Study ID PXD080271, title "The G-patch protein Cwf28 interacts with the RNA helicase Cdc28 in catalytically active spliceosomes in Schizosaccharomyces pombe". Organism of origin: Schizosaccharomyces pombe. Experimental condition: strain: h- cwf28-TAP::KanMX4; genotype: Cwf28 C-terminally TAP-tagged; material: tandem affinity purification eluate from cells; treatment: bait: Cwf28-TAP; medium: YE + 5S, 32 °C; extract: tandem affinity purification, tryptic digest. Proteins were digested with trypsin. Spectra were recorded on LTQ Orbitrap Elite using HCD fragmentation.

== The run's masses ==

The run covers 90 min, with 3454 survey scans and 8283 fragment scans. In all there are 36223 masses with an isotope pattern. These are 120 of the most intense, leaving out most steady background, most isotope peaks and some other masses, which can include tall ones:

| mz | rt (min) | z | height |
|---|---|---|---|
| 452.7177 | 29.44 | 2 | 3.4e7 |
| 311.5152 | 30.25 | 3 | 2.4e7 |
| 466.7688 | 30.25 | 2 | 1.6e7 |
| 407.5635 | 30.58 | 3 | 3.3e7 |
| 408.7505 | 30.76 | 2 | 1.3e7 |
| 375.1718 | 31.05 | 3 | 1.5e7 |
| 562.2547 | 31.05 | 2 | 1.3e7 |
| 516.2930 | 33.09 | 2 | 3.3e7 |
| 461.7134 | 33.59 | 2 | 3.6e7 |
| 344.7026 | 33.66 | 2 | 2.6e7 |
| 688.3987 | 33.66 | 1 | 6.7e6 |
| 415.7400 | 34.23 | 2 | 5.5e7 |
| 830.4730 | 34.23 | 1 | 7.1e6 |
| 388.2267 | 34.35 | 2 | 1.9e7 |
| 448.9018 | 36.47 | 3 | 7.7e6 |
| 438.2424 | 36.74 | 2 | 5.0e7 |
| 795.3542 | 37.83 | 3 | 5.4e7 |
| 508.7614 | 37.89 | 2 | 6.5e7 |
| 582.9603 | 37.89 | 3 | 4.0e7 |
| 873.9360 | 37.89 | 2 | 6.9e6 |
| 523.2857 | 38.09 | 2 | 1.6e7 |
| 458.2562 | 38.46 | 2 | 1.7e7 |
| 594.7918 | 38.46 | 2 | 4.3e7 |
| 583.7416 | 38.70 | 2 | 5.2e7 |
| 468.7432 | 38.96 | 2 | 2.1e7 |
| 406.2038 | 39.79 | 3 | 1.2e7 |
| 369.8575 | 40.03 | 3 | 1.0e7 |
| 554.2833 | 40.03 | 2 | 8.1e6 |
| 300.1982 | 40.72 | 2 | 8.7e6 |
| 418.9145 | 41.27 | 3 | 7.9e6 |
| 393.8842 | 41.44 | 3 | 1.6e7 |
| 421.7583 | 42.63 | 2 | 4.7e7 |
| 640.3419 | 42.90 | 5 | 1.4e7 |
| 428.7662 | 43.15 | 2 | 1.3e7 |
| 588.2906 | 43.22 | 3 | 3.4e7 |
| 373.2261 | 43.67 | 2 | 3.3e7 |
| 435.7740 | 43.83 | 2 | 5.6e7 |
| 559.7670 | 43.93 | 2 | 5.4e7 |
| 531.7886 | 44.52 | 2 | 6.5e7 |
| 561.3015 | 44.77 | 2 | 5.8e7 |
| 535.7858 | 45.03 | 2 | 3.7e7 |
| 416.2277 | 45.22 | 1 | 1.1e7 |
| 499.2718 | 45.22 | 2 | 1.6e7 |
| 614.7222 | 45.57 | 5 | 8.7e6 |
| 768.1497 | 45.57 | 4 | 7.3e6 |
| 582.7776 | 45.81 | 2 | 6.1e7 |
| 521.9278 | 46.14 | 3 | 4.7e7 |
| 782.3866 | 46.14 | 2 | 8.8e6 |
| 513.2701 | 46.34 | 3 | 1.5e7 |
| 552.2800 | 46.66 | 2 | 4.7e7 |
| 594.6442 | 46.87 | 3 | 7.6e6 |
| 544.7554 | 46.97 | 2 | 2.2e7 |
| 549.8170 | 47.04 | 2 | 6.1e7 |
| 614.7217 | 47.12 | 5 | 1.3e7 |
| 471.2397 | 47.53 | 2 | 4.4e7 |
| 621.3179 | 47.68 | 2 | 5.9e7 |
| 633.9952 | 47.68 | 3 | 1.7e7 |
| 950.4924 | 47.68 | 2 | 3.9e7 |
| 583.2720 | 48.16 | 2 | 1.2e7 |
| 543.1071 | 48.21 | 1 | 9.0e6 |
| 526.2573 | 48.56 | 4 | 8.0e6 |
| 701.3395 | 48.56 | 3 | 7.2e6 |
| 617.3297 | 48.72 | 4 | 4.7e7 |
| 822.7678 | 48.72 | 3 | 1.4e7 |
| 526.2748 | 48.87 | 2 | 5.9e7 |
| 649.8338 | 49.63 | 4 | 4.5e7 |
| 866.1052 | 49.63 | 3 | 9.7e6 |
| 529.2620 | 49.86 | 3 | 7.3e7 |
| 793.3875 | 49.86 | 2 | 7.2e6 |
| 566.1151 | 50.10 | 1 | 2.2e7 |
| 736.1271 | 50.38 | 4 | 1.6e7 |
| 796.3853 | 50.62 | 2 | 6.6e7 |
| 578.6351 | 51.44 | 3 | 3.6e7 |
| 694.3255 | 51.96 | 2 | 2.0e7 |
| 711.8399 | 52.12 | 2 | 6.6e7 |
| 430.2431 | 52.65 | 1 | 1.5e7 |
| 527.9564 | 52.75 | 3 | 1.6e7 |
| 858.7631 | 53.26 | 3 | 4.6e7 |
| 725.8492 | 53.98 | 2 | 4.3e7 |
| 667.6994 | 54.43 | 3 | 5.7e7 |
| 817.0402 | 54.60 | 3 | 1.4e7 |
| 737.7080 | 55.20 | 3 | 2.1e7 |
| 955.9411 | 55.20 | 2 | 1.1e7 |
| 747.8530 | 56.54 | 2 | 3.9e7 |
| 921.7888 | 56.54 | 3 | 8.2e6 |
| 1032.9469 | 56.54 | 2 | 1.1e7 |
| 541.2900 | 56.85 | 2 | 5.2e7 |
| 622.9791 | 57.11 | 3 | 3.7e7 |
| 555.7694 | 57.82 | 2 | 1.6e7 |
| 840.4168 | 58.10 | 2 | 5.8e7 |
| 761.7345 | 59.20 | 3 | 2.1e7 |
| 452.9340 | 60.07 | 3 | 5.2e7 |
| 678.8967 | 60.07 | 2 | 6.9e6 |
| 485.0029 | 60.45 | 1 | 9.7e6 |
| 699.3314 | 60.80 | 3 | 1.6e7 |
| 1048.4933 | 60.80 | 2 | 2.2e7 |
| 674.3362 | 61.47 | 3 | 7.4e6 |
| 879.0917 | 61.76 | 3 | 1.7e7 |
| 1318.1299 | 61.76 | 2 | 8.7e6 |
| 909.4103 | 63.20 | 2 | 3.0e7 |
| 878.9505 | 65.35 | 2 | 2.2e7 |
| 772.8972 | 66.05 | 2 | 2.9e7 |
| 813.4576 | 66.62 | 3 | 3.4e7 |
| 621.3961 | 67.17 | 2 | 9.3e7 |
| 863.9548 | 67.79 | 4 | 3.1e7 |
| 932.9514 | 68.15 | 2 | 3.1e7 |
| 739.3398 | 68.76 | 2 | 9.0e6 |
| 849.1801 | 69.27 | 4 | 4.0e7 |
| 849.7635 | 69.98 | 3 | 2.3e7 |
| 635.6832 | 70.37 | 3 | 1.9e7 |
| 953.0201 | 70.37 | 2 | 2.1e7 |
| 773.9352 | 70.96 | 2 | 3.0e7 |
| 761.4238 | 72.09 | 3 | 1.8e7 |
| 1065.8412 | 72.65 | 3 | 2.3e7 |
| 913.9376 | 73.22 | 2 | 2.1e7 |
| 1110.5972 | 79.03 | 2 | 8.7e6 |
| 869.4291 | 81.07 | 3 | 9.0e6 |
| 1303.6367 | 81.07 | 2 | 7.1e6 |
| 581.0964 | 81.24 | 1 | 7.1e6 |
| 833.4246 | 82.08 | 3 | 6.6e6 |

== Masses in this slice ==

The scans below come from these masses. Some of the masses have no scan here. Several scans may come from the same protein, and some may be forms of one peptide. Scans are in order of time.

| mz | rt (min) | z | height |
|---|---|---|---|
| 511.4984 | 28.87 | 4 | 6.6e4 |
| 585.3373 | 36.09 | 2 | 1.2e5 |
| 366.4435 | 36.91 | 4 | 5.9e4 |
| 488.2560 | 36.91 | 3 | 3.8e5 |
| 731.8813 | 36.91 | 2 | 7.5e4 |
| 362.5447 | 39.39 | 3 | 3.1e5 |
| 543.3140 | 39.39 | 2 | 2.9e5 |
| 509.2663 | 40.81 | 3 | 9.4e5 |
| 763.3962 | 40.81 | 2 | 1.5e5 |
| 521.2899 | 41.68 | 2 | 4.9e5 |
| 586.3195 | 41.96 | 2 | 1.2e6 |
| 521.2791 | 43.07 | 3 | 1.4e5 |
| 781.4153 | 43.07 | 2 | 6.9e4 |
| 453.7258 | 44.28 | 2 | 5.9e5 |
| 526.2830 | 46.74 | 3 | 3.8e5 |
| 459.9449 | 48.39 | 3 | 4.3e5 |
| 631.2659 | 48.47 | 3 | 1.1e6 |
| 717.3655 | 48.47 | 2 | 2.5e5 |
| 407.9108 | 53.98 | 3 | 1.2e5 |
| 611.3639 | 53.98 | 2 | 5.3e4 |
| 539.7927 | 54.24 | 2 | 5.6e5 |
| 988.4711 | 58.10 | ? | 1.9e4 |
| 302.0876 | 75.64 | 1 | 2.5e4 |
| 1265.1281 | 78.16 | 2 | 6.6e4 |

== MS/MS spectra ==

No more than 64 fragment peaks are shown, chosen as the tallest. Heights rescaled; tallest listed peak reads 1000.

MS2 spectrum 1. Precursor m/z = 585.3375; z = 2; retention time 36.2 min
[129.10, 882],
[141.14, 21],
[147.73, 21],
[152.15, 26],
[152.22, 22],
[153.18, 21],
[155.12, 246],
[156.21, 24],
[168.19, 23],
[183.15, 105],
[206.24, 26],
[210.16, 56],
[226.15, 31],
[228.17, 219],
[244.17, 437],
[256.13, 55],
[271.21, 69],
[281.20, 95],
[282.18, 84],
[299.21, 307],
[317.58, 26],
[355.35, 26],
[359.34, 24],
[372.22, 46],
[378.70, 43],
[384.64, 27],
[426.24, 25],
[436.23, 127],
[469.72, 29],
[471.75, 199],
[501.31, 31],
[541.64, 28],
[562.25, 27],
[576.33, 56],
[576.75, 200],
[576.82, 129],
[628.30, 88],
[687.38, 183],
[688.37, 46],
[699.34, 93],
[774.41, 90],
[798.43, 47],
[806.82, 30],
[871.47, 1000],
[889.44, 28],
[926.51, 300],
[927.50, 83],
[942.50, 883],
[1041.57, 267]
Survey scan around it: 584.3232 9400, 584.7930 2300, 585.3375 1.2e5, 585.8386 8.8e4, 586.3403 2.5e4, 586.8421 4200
Annotated peaks: 129.10 y1-18; 210.16 b2-18; 226.15 y2-18; 228.17 b2; 244.17 y2; 256.13 internal-APS; 271.21 a3; 281.20 b3-18; 282.18 b3-17; 299.21 b3; 372.22 y3; 378.70 y7-18(2+); 436.23 y8(2+); 471.75 y9(2+); 576.33 precursor-18(2+); 576.82 precursor-17(2+); 628.30 internal-PSPFAQ; 687.38 y6; 774.41 y7; 871.47 y8; 926.51 b9; 942.50 y9; 1041.57 y10
Match: KVAPSPFAQPK (confident)
Source protein: Large ribosomal subunit protein eL8 (rpl8, O13672)

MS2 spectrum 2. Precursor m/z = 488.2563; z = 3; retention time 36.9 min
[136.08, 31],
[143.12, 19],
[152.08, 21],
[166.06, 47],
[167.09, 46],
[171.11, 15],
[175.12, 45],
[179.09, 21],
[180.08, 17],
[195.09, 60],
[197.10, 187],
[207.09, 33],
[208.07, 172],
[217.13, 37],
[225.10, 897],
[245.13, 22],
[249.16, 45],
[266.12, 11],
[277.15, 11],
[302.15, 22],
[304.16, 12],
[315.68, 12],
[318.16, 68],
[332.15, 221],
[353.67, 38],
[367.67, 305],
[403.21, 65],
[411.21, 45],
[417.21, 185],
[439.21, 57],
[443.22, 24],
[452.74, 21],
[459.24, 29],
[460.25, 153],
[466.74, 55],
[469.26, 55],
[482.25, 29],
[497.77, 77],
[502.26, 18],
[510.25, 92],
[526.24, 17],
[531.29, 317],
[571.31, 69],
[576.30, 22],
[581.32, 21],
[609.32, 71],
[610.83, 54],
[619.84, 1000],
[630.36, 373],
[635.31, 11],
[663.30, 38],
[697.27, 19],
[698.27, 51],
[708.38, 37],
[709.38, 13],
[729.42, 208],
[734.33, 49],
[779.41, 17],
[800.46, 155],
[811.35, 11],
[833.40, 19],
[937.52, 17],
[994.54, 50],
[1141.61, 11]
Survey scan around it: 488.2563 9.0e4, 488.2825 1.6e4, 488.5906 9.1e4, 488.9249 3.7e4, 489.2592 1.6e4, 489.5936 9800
Annotated peaks: 143.12 internal-AV-28; 167.09 internal-GH-28; 171.11 internal-AV; 175.12 y1; 195.09 internal-GH; 197.10 a2; 207.09 b2-18; 217.13 internal-PF-28; 225.10 b2; 245.13 internal-PF; 266.12 internal-GHA; 302.15 internal-PFG; 304.16 y2; 315.68 y6(2+); 332.15 b6(2+); 367.67 b7(2+); 417.21 b8(2+); 439.21 internal-HPFG; 443.22 y4-17; 459.24 y13(3+); 460.25 y4; 466.74 b9(2+); 469.26 y9(2+); 482.25 precursor-18(3+); 497.77 y10(2+); 502.26 b10(2+); 510.25 internal-PFGHA; 526.24 b5; 531.29 y5; 571.31 y11(2+); 609.32 internal-PFGHAV; 610.83 y12-18(2+); 619.84 y12(2+); 630.36 y6; 635.31 a6; 663.30 b6; 729.42 y7; 734.33 b7; 800.46 y8; 833.40 b8; 937.52 y9; 994.54 y10; 1141.61 y11
Match: SHPFGHAVVAGVER (confident)
Source protein: Large ribosomal subunit protein eL27A (rpl2701, O14388) (or a close relative)

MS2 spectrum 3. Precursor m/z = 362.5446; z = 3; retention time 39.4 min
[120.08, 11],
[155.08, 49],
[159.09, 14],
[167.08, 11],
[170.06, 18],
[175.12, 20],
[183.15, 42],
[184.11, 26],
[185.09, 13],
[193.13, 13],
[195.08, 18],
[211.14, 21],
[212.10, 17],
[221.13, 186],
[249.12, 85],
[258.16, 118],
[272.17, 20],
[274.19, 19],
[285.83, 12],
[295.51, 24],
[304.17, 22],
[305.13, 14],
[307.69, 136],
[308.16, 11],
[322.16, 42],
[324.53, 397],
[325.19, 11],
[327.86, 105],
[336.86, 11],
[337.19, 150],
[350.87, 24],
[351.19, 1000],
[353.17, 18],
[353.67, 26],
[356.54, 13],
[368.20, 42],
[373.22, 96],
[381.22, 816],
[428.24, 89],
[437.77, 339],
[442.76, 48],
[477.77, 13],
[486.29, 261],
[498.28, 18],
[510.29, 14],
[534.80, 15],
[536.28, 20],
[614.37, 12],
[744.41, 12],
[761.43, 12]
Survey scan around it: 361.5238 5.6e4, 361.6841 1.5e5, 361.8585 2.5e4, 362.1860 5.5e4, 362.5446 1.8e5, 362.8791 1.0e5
Annotated peaks: 120.08 imm F; 175.12 y1; 183.15 internal-PL-28; 184.11 a2; 195.08 b2-17; 211.14 internal-PL; 212.10 b2; 258.16 y4(2+); 272.17 y2; 307.69 y5(2+); 308.16 b3-17; 324.53 y8(3+); 325.19 b3; 356.54 precursor-18(3+); 381.22 y6(2+); 437.77 y7(2+); 486.29 y8(2+); 498.28 y4-17; 614.37 y5; 744.41 y6-17
Match: NPLFVSRPR (confident)
Source protein: Large ribosomal subunit protein eL8 (rpl8, O13672)

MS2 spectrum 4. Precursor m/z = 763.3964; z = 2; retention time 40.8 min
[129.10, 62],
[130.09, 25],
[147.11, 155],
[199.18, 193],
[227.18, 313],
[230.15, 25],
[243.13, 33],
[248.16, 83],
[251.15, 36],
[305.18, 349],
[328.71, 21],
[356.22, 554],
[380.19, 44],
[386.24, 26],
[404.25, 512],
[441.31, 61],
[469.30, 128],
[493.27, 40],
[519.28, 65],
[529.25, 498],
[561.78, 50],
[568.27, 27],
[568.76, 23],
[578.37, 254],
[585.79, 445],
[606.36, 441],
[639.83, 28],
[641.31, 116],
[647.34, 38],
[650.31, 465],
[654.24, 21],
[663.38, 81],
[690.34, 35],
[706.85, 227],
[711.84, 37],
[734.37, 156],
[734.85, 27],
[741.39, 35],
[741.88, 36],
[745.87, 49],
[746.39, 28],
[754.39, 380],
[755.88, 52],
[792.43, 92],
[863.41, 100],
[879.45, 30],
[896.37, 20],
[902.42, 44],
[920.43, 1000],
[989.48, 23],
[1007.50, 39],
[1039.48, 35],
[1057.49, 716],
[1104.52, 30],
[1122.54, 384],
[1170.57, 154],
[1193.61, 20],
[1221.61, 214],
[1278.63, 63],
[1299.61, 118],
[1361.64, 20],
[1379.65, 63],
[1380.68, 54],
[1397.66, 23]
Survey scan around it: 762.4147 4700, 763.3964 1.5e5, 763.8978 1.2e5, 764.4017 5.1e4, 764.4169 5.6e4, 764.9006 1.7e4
Annotated peaks: 129.10 y1-18; 130.09 y1-17; 147.11 y1; 199.18 a2; 227.18 b2; 230.15 y2-18; 243.13 internal-LE; 248.16 y2; 251.15 internal-LH; 305.18 y3; 356.22 b3; 380.19 internal-ELH; 386.24 y4-18; 404.25 y4; 441.31 a4; 469.30 b4; 493.27 internal-LELH; 519.28 y5; 529.25 y10(2+); 561.78 b10(2+); 578.37 a5; 585.79 y11(2+); 606.36 b5; 641.31 y12-18(2+); 647.34 y6; 650.31 y12(2+); 663.38 b6; 690.34 b13(2+); 706.85 y13(2+); 734.37 y7; 754.39 precursor-18(2+); 792.43 b7; 863.41 y8; 879.45 b8; 902.42 y9-18; 920.43 y9; 1039.48 y10-18; 1057.49 y10; 1104.52 b10-18; 1122.54 b10; 1170.57 y11; 1193.61 a11; 1221.61 b11; 1278.63 b12; 1299.61 y12
Match: LLELHGESQDVGTK (confident)
Source protein: Small ribosomal subunit protein eS1B (rps102, O94438)

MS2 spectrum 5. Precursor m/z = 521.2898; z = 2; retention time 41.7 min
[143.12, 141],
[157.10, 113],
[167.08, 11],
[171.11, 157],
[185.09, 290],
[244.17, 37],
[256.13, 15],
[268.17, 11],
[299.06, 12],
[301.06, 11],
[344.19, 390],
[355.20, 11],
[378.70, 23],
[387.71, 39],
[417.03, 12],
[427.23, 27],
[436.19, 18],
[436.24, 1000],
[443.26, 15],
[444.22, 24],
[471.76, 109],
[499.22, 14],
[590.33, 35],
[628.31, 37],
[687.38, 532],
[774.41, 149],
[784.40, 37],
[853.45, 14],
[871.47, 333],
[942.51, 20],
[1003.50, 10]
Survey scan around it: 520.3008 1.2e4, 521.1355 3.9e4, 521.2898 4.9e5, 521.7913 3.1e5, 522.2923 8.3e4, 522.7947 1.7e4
Relative to scan 1, the neutral mass is about 128.10 Da lighter. Shared peaks include scan 1's y2, y6, y7, y8, y8(2+), y9 and y9(2+). Moved by the same mass: that scan's b3 to 171.11 (b2 here).
Annotated peaks: 143.12 a2; 157.10 internal-PS-28; 167.08 internal-PS-18; 171.11 b2; 185.09 internal-PS; 244.17 y2; 256.13 internal-APS; 268.17 b3; 344.19 y6(2+); 355.20 b4; 378.70 y7-18(2+); 387.71 y7(2+); 427.23 y8-18(2+); 436.24 y8(2+); 443.26 y4; 444.22 internal-PFAQ; 471.76 y9(2+); 590.33 y5; 628.31 internal-PSPFAQ; 687.38 y6; 774.41 y7; 853.45 y8-18; 871.47 y8; 942.51 y9
Match: VAPSPFAQPK (confident)
Source protein: Large ribosomal subunit protein eL8 (rpl8, O13672)

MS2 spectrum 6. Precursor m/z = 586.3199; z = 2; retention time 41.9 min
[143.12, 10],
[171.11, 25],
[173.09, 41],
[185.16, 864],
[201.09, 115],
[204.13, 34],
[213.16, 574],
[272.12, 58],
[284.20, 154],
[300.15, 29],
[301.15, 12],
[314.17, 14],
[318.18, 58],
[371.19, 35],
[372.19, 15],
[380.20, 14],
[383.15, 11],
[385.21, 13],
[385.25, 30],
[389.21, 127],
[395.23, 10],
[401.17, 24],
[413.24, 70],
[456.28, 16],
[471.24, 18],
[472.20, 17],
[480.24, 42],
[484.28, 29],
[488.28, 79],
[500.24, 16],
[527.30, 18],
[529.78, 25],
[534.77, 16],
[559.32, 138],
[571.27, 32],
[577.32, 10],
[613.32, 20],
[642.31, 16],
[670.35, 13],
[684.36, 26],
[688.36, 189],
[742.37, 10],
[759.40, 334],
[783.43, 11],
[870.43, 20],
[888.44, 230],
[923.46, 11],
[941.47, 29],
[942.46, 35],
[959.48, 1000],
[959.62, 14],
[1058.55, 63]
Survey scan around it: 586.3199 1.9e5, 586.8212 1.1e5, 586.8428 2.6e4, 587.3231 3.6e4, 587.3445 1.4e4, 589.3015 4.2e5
Annotated peaks: 143.12 internal-VA-28; 171.11 internal-VA; 173.09 internal-AE-28; 185.16 a2; 201.09 internal-AE; 204.13 y2; 213.16 b2; 272.12 internal-AEA; 284.20 b3; 300.15 internal-VAE; 301.15 y3-17; 318.18 y3; 371.19 internal-VAEA; 372.19 y4-17; 380.20 y8(2+); 385.25 a4; 389.21 y4; 395.23 b4-18; 401.17 internal-AEAE; 413.24 b4; 456.28 a5; 471.24 y10-18(2+); 480.24 y10(2+); 484.28 b5; 488.28 y5; 529.78 y11(2+); 559.32 y6; 577.32 precursor-18(2+); 613.32 b6; 670.35 y7-18; 684.36 b7; 688.36 y7; 742.37 y8-17; 759.40 y8; 783.43 b8; 870.43 y9-18; 888.44 y9; 941.47 y10-18; 942.46 y10-17; 959.48 y10; 1058.55 y11
Match: LVAEAEAVANGK (confident)
Source protein: Large ribosomal subunit protein eL8 (rpl8, O13672)

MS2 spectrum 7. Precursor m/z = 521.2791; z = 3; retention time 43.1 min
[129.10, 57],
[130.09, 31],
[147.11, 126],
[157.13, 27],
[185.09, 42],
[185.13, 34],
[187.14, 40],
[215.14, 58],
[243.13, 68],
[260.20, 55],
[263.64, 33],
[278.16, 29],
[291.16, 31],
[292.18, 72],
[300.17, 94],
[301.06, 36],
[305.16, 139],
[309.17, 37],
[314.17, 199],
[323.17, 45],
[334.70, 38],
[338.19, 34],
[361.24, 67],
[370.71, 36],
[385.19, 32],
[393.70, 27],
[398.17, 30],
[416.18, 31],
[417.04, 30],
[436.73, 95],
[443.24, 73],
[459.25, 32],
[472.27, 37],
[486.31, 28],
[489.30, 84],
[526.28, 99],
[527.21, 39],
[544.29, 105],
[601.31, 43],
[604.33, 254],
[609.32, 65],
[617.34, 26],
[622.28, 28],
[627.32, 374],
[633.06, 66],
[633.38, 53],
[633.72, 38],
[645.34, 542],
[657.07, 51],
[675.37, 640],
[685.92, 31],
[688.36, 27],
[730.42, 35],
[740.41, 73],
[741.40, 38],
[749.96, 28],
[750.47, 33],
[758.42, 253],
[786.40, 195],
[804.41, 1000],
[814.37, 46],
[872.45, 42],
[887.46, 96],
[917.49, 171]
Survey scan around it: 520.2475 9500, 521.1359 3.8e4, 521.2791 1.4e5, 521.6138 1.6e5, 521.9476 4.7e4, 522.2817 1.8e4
Annotated peaks: 129.10 y1-18; 130.09 y1-17; 147.11 y1; 187.14 internal-TI-28; 215.14 internal-TI; 243.13 internal-IE; 260.20 y2; 263.64 b4-18(2+); 314.17 b5-18(2+); 323.17 b5(2+); 338.19 y6(2+); 361.24 y3; 370.71 b6-18(2+); 393.70 y7-18(2+); 416.18 internal-ADQT; 443.24 b3; 459.25 y8(2+); 472.27 y4-17; 489.30 y4; 526.28 b4-18; 544.29 b4; 604.33 y5; 617.34 a5; 627.32 b5-18; 645.34 b5; 675.37 y6; 730.42 a6; 740.41 b6-18; 758.42 b6; 786.40 y7-18; 804.41 y7; 887.46 b7; 917.49 y8
Match: KWQTTIEADQTIK (confident)
Source protein: Small ribosomal subunit protein eS1B (rps102, O94438)

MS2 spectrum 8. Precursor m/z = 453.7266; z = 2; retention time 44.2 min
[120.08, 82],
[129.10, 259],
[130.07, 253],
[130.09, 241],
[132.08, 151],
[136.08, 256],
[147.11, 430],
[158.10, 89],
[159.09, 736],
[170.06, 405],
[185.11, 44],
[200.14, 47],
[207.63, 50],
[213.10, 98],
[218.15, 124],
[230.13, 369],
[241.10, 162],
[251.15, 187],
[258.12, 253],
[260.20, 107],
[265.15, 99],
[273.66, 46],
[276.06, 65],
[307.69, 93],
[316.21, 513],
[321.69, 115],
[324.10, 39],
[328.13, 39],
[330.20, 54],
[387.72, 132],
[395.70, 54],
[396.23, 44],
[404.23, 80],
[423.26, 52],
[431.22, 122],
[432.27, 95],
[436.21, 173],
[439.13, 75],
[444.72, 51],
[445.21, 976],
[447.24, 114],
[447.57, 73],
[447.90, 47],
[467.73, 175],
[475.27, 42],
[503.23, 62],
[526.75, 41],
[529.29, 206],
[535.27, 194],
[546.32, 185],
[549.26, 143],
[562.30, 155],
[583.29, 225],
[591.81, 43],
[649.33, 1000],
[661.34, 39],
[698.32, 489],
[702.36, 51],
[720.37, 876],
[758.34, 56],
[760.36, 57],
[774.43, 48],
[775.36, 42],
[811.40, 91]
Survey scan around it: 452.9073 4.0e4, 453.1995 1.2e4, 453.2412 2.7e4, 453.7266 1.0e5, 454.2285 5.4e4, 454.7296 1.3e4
Annotated peaks: 129.10 y1-18; 130.09 y1-17; 147.11 y1; 159.09 imm W; 200.14 y2-18; 218.15 y2; 230.13 a2; 258.12 b2; 404.23 y3; 444.72 precursor-18(2+); 445.21 precursor-17(2+); 503.23 b5; 562.30 y5; 649.33 y6; 702.36 y7-18; 720.37 y7
Match: WASSAWAK (confident)
Source protein: Large ribosomal subunit protein eL14 (rpl14, O94238)
Probably co-isolated: RKFNIDC(cam)YLK/3 at m/z 452.91, with 260.20 y2; 423.26 y3; 432.27 b3; 546.32 b4; 583.29 y4; 698.32 y5; 774.43 b6; 811.40 y6

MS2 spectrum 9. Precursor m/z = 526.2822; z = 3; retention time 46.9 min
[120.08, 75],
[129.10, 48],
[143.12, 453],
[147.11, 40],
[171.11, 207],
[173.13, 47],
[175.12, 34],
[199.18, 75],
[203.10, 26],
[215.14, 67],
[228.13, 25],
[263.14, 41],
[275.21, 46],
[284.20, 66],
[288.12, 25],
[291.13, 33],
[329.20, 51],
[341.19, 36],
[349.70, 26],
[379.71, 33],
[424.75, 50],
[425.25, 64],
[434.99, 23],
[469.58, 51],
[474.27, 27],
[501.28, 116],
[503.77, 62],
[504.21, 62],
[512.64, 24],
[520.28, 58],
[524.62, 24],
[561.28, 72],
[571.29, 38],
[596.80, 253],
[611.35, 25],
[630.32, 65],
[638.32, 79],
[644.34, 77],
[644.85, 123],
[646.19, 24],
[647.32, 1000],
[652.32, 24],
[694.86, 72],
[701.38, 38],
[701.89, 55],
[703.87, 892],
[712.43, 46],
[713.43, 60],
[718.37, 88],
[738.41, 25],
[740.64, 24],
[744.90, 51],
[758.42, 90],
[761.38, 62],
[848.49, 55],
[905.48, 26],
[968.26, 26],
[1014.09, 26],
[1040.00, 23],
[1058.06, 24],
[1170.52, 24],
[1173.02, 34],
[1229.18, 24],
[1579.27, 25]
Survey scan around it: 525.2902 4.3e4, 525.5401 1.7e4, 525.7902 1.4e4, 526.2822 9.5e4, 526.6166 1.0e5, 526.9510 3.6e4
Annotated peaks: 120.08 imm F; 143.12 a2; 171.11 b2; 175.12 y1; 215.14 internal-IT; 284.20 b3; 288.12 internal-TAD; 379.71 y6(2+); 474.27 b9(2+); 501.28 y4; 503.77 y8(2+); 520.28 precursor-18(3+); 561.28 y9(2+); 596.80 y10(2+); 630.32 y5; 638.32 y11-18(2+); 647.32 y11(2+); 694.86 y12-18(2+); 703.87 y12(2+); 758.42 y6; 905.48 y7
Match: GLITADTFKEPTQR (confident)
Source protein: Large ribosomal subunit protein eL27A (rpl2701, O14388)

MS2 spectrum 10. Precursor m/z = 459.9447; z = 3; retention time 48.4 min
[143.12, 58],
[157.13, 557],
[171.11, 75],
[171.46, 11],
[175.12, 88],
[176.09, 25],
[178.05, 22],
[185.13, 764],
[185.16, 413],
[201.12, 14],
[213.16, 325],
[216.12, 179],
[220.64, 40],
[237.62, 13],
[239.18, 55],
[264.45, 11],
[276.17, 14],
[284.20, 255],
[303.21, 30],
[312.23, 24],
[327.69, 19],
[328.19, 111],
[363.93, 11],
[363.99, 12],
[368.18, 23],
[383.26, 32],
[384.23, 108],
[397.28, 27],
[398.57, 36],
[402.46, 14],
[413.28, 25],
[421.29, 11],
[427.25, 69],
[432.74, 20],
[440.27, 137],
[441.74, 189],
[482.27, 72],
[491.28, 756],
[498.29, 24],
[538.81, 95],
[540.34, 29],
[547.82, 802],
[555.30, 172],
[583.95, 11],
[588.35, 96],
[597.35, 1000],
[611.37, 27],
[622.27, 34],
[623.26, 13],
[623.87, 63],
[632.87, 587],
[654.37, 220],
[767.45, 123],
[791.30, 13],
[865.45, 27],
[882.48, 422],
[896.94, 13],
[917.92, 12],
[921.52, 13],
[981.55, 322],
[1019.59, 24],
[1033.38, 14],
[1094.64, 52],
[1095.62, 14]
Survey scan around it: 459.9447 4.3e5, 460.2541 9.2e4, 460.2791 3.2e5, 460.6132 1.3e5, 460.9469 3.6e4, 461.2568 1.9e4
Annotated peaks: 143.12 internal-AV-28; 157.13 a2; 171.11 internal-AV; 175.12 y1; 185.13 b2; 185.16 internal-VI-28; 213.16 internal-VI; 220.64 y3(2+); 284.20 b3; 303.21 y2; 312.23 internal-VIV; 327.69 y5(2+); 328.19 internal-IVD; 383.26 internal-AVIV; 384.23 y6(2+); 397.28 b4; 398.57 y10(3+); 427.25 internal-VIVD; 432.74 y7-18(2+); 440.27 y3; 441.74 y7(2+); 482.27 y8-18(2+); 491.28 y8(2+); 538.81 y9-18(2+); 547.82 y9(2+); 555.30 y4; 588.35 y10-18(2+); 597.35 y10(2+); 611.37 b6; 623.87 y11-18(2+); 632.87 y11(2+); 654.37 y5; 767.45 y6; 865.45 y7-17; 882.48 y7; 981.55 y8
Match: LAVIVDIVDHKR (confident)
Source protein: Large ribosomal subunit protein eL14 (rpl14, O94238)

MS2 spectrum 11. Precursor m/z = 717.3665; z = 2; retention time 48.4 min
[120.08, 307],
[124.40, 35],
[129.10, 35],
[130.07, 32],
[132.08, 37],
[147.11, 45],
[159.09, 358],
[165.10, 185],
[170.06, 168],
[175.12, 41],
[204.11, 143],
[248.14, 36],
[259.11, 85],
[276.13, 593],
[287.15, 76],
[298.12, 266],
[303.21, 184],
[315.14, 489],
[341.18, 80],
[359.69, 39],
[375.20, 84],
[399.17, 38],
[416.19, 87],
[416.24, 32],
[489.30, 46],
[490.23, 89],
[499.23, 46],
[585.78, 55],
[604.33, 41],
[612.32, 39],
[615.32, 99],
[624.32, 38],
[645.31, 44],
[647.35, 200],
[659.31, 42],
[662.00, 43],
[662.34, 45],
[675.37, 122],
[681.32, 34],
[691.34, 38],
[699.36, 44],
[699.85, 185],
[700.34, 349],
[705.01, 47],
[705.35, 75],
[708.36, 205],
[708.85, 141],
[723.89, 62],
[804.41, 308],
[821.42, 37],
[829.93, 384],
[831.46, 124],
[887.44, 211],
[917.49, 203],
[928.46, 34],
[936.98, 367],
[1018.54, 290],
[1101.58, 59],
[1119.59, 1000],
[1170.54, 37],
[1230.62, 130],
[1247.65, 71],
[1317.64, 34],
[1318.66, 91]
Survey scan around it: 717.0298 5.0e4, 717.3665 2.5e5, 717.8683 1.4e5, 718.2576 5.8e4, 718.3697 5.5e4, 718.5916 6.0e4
Relative to scan 7, the neutral mass is about 128.10 Da lighter. Recurring here: scan 7's y1, y4, y5, y6, y7 and y8. Shifted by that mass: that scan's b3 to 315.14 (b2 here), b4 to 416.19 (b3 here).
Annotated peaks: 129.10 y1-18; 147.11 y1; 159.09 imm W; 287.15 a2; 298.12 b2-17; 315.14 b2; 399.17 b3-17; 416.19 b3; 489.30 y4; 499.23 b4-18; 604.33 y5; 612.32 b5-18; 615.32 y11-18(2+); 624.32 y11(2+); 675.37 y6; 708.36 precursor-18(2+); 708.85 precursor-17(2+); 804.41 y7; 917.49 y8; 1018.54 y9; 1101.58 y10-18; 1119.59 y10; 1230.62 y11-17; 1247.65 y11
Match: WQTTIEADQTIK (confident)
Source protein: Small ribosomal subunit protein eS1B (rps102, O94438)
Probably co-isolated: FQVDPDKPNEFLAGTADKR/3 at m/z 716.69, with 175.12 y1; 276.13 b2; 303.21 y2; 375.20 b3; 490.23 b4; 647.35 y6; 831.46 y8; 1170.54 b10

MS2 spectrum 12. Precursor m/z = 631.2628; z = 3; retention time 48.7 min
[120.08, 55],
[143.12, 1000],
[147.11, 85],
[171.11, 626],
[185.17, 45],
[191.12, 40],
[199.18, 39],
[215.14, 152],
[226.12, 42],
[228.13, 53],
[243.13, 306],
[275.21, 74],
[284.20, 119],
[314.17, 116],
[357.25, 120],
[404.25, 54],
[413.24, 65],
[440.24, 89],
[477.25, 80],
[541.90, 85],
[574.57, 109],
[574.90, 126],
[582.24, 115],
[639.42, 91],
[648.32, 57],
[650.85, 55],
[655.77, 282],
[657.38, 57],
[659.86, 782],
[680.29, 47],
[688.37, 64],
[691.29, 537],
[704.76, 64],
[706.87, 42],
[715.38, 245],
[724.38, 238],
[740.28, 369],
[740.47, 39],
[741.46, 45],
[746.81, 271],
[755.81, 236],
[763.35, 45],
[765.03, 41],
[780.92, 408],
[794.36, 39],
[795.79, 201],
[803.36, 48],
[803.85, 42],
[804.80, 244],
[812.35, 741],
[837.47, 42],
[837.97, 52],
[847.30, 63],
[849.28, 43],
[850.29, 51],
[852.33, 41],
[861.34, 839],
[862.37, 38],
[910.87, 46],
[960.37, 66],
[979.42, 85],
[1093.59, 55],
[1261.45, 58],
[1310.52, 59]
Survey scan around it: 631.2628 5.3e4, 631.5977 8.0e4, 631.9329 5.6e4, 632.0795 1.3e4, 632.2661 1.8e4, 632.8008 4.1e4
Annotated peaks: no assignments
Match: unidentified

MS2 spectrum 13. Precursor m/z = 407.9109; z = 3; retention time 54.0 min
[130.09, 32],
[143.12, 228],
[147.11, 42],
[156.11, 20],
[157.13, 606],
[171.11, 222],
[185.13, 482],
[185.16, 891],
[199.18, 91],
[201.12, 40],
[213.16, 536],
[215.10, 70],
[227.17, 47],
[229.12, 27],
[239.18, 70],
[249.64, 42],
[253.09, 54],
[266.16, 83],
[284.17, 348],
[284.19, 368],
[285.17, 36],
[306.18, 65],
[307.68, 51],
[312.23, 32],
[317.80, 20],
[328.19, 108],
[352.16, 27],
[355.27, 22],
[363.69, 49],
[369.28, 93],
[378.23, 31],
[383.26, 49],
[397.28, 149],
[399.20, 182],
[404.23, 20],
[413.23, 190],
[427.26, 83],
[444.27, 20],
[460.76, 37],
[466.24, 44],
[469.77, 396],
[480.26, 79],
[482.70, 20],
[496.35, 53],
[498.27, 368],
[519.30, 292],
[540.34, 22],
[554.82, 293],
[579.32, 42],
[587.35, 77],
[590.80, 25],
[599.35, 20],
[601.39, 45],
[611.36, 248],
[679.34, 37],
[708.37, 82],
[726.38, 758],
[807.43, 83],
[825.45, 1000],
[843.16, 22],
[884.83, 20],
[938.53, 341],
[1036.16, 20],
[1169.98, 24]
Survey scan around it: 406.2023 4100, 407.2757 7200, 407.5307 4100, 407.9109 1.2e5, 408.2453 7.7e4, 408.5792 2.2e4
Compared with scan 10, this peptide measures about 156.10 Da lighter. Recurring here: scan 10's b2, b3 and b4. Moved by the same mass, divided by the ion's charge: that scan's y2 to 147.11 (y1 here), y3 to 284.17 (y2 here), y4 to 399.20 (y3 here), y5 to 498.27 (y4 here), y5(2+) to 249.64 (y4(2+) here).
Annotated peaks: 130.09 y1-17; 143.12 internal-AV-28; 147.11 y1; 157.13 a2; 171.11 internal-AV; 185.13 b2; 185.16 internal-VI-28; 201.12 internal-DI-28; 213.16 internal-VI; 215.10 internal-VD; 229.12 internal-DI; 249.64 y4(2+); 253.09 internal-DH; 266.16 y2-18; 284.17 y2; 284.19 b3; 306.18 y5(2+); 312.23 internal-VIV; 328.19 internal-IVD; 352.16 internal-VDH; 363.69 y6(2+); 369.28 a4; 383.26 internal-AVIV; 397.28 b4; 399.20 y3; 413.23 y7(2+); 427.26 internal-VIVD; 460.76 y8-18(2+); 469.77 y8(2+); 480.26 y4-18; 496.35 b5; 498.27 y4; 519.30 y9(2+); 554.82 y10(2+); 611.36 y5; 708.37 y6-18; 726.38 y6; 807.43 y7-18; 825.45 y7; 938.53 y8
Match: LAVIVDIVDHK (confident)
Source protein: Large ribosomal subunit protein eL14 (rpl14, O94238)

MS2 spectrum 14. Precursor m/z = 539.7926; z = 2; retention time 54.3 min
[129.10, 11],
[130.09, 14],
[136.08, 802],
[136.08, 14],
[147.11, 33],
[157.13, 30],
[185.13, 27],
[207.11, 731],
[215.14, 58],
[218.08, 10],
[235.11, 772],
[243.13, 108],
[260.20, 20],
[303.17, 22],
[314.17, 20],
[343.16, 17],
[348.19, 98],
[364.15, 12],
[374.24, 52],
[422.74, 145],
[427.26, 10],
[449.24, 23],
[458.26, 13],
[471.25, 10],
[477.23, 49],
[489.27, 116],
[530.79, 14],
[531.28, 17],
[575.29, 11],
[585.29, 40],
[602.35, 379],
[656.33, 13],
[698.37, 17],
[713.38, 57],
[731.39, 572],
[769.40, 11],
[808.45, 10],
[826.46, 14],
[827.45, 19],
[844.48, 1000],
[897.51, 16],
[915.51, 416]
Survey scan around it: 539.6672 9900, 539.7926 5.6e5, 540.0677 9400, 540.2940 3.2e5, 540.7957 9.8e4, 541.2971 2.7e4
Annotated peaks: 129.10 y1-18; 130.09 y1-17; 136.08 imm Y; 147.11 y1; 157.13 internal-AL-28; 185.13 internal-AL; 207.11 a2; 215.14 internal-LE-28; 235.11 b2; 243.13 internal-LE; 260.20 y2; 314.17 internal-ALE; 343.16 internal-LDN; 348.19 b3; 374.24 y3; 422.74 y7(2+); 427.26 internal-ALEL; 449.24 a4; 458.26 y8(2+); 471.25 internal-LELD; 477.23 b4; 489.27 y4; 530.79 precursor-18(2+); 531.28 precursor-17(2+); 602.35 y5; 713.38 y6-18; 731.39 y6; 826.46 y7-18; 827.45 y7-17; 844.48 y7; 897.51 y8-18; 915.51 y8
Match: YALELDNLK (confident)
Source protein: Large ribosomal subunit protein eL27A (rpl2701, O14388) (or a close relative)

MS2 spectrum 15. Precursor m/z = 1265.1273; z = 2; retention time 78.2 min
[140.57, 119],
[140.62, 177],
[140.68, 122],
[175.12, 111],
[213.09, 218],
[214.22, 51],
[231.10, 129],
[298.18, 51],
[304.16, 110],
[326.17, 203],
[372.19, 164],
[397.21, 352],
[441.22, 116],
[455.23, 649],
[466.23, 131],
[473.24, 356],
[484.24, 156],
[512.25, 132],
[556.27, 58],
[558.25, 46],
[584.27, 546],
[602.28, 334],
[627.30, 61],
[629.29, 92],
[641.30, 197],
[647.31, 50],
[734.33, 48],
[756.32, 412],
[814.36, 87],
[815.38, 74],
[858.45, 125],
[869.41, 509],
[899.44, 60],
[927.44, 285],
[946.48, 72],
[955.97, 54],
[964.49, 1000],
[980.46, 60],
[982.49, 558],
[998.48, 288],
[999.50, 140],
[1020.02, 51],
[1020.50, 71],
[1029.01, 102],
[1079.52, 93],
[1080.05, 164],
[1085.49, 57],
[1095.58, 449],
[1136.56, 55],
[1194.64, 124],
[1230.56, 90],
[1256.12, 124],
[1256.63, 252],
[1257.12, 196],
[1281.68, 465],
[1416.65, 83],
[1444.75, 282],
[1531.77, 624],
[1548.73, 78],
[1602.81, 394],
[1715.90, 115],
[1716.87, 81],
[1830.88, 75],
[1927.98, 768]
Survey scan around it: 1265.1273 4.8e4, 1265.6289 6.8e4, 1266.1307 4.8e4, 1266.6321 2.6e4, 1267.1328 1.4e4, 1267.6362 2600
Annotated peaks: no assignments
Match: no reliable match

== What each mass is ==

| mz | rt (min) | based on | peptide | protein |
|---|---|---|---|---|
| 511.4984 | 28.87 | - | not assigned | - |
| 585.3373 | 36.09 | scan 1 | KVAPSPFAQPK | rpl8 |
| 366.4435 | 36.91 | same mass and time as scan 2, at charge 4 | SHPFGHAVVAGVER | rpl2701 (or a close relative) |
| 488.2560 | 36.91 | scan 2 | SHPFGHAVVAGVER | rpl2701 (or a close relative) |
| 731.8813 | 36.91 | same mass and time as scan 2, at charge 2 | SHPFGHAVVAGVER | rpl2701 (or a close relative) |
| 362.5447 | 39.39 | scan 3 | NPLFVSRPR | rpl8 |
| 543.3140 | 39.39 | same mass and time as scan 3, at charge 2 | NPLFVSRPR | rpl8 |
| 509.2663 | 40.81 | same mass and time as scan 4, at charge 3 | LLELHGESQDVGTK | rps102 |
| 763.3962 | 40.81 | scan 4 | LLELHGESQDVGTK | rps102 |
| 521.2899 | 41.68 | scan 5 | VAPSPFAQPK | rpl8 |
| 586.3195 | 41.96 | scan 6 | LVAEAEAVANGK | rpl8 |
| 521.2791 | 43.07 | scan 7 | KWQTTIEADQTIK | rps102 |
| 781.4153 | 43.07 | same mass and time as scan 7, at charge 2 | KWQTTIEADQTIK | rps102 |
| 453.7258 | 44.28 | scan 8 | WASSAWAK | rpl14 |
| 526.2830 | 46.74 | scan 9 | GLITADTFKEPTQR | rpl2701 |
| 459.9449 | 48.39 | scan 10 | LAVIVDIVDHKR | rpl14 |
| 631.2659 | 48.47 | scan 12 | not assigned | - |
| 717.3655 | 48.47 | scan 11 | WQTTIEADQTIK | rps102 |
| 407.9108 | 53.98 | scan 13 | LAVIVDIVDHK | rpl14 |
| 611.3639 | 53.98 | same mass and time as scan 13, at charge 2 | LAVIVDIVDHK | rpl14 |
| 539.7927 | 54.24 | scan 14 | YALELDNLK | rpl2701 (or a close relative) |
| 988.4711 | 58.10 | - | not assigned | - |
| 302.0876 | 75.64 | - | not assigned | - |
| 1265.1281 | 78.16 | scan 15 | not assigned | - |

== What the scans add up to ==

- Scans 1, 3, 5 and 6: 4 peptides of Large ribosomal subunit protein eL8 (rpl8, O13672). These scans cover residues 7-17, 24-32 and 109-120 of its 259 residues.
- Scans 2, 9 and 14: 3 peptides of Large ribosomal subunit protein eL27A (rpl2701, O14388). These scans cover residues 35-48 and 85-107 of its 136 residues. 2 of the peptides could also come from a close relative.
- Scans 4, 7 and 11: 3 peptides of Small ribosomal subunit protein eS1B (rps102, O94438). These scans cover residues 116-128 and 228-241 of its 252 residues.
- Scans 8, 10 and 13: 3 peptides of Large ribosomal subunit protein eL14 (rpl14, O94238). These scans cover residues 25-36 and 87-94 of its 134 residues.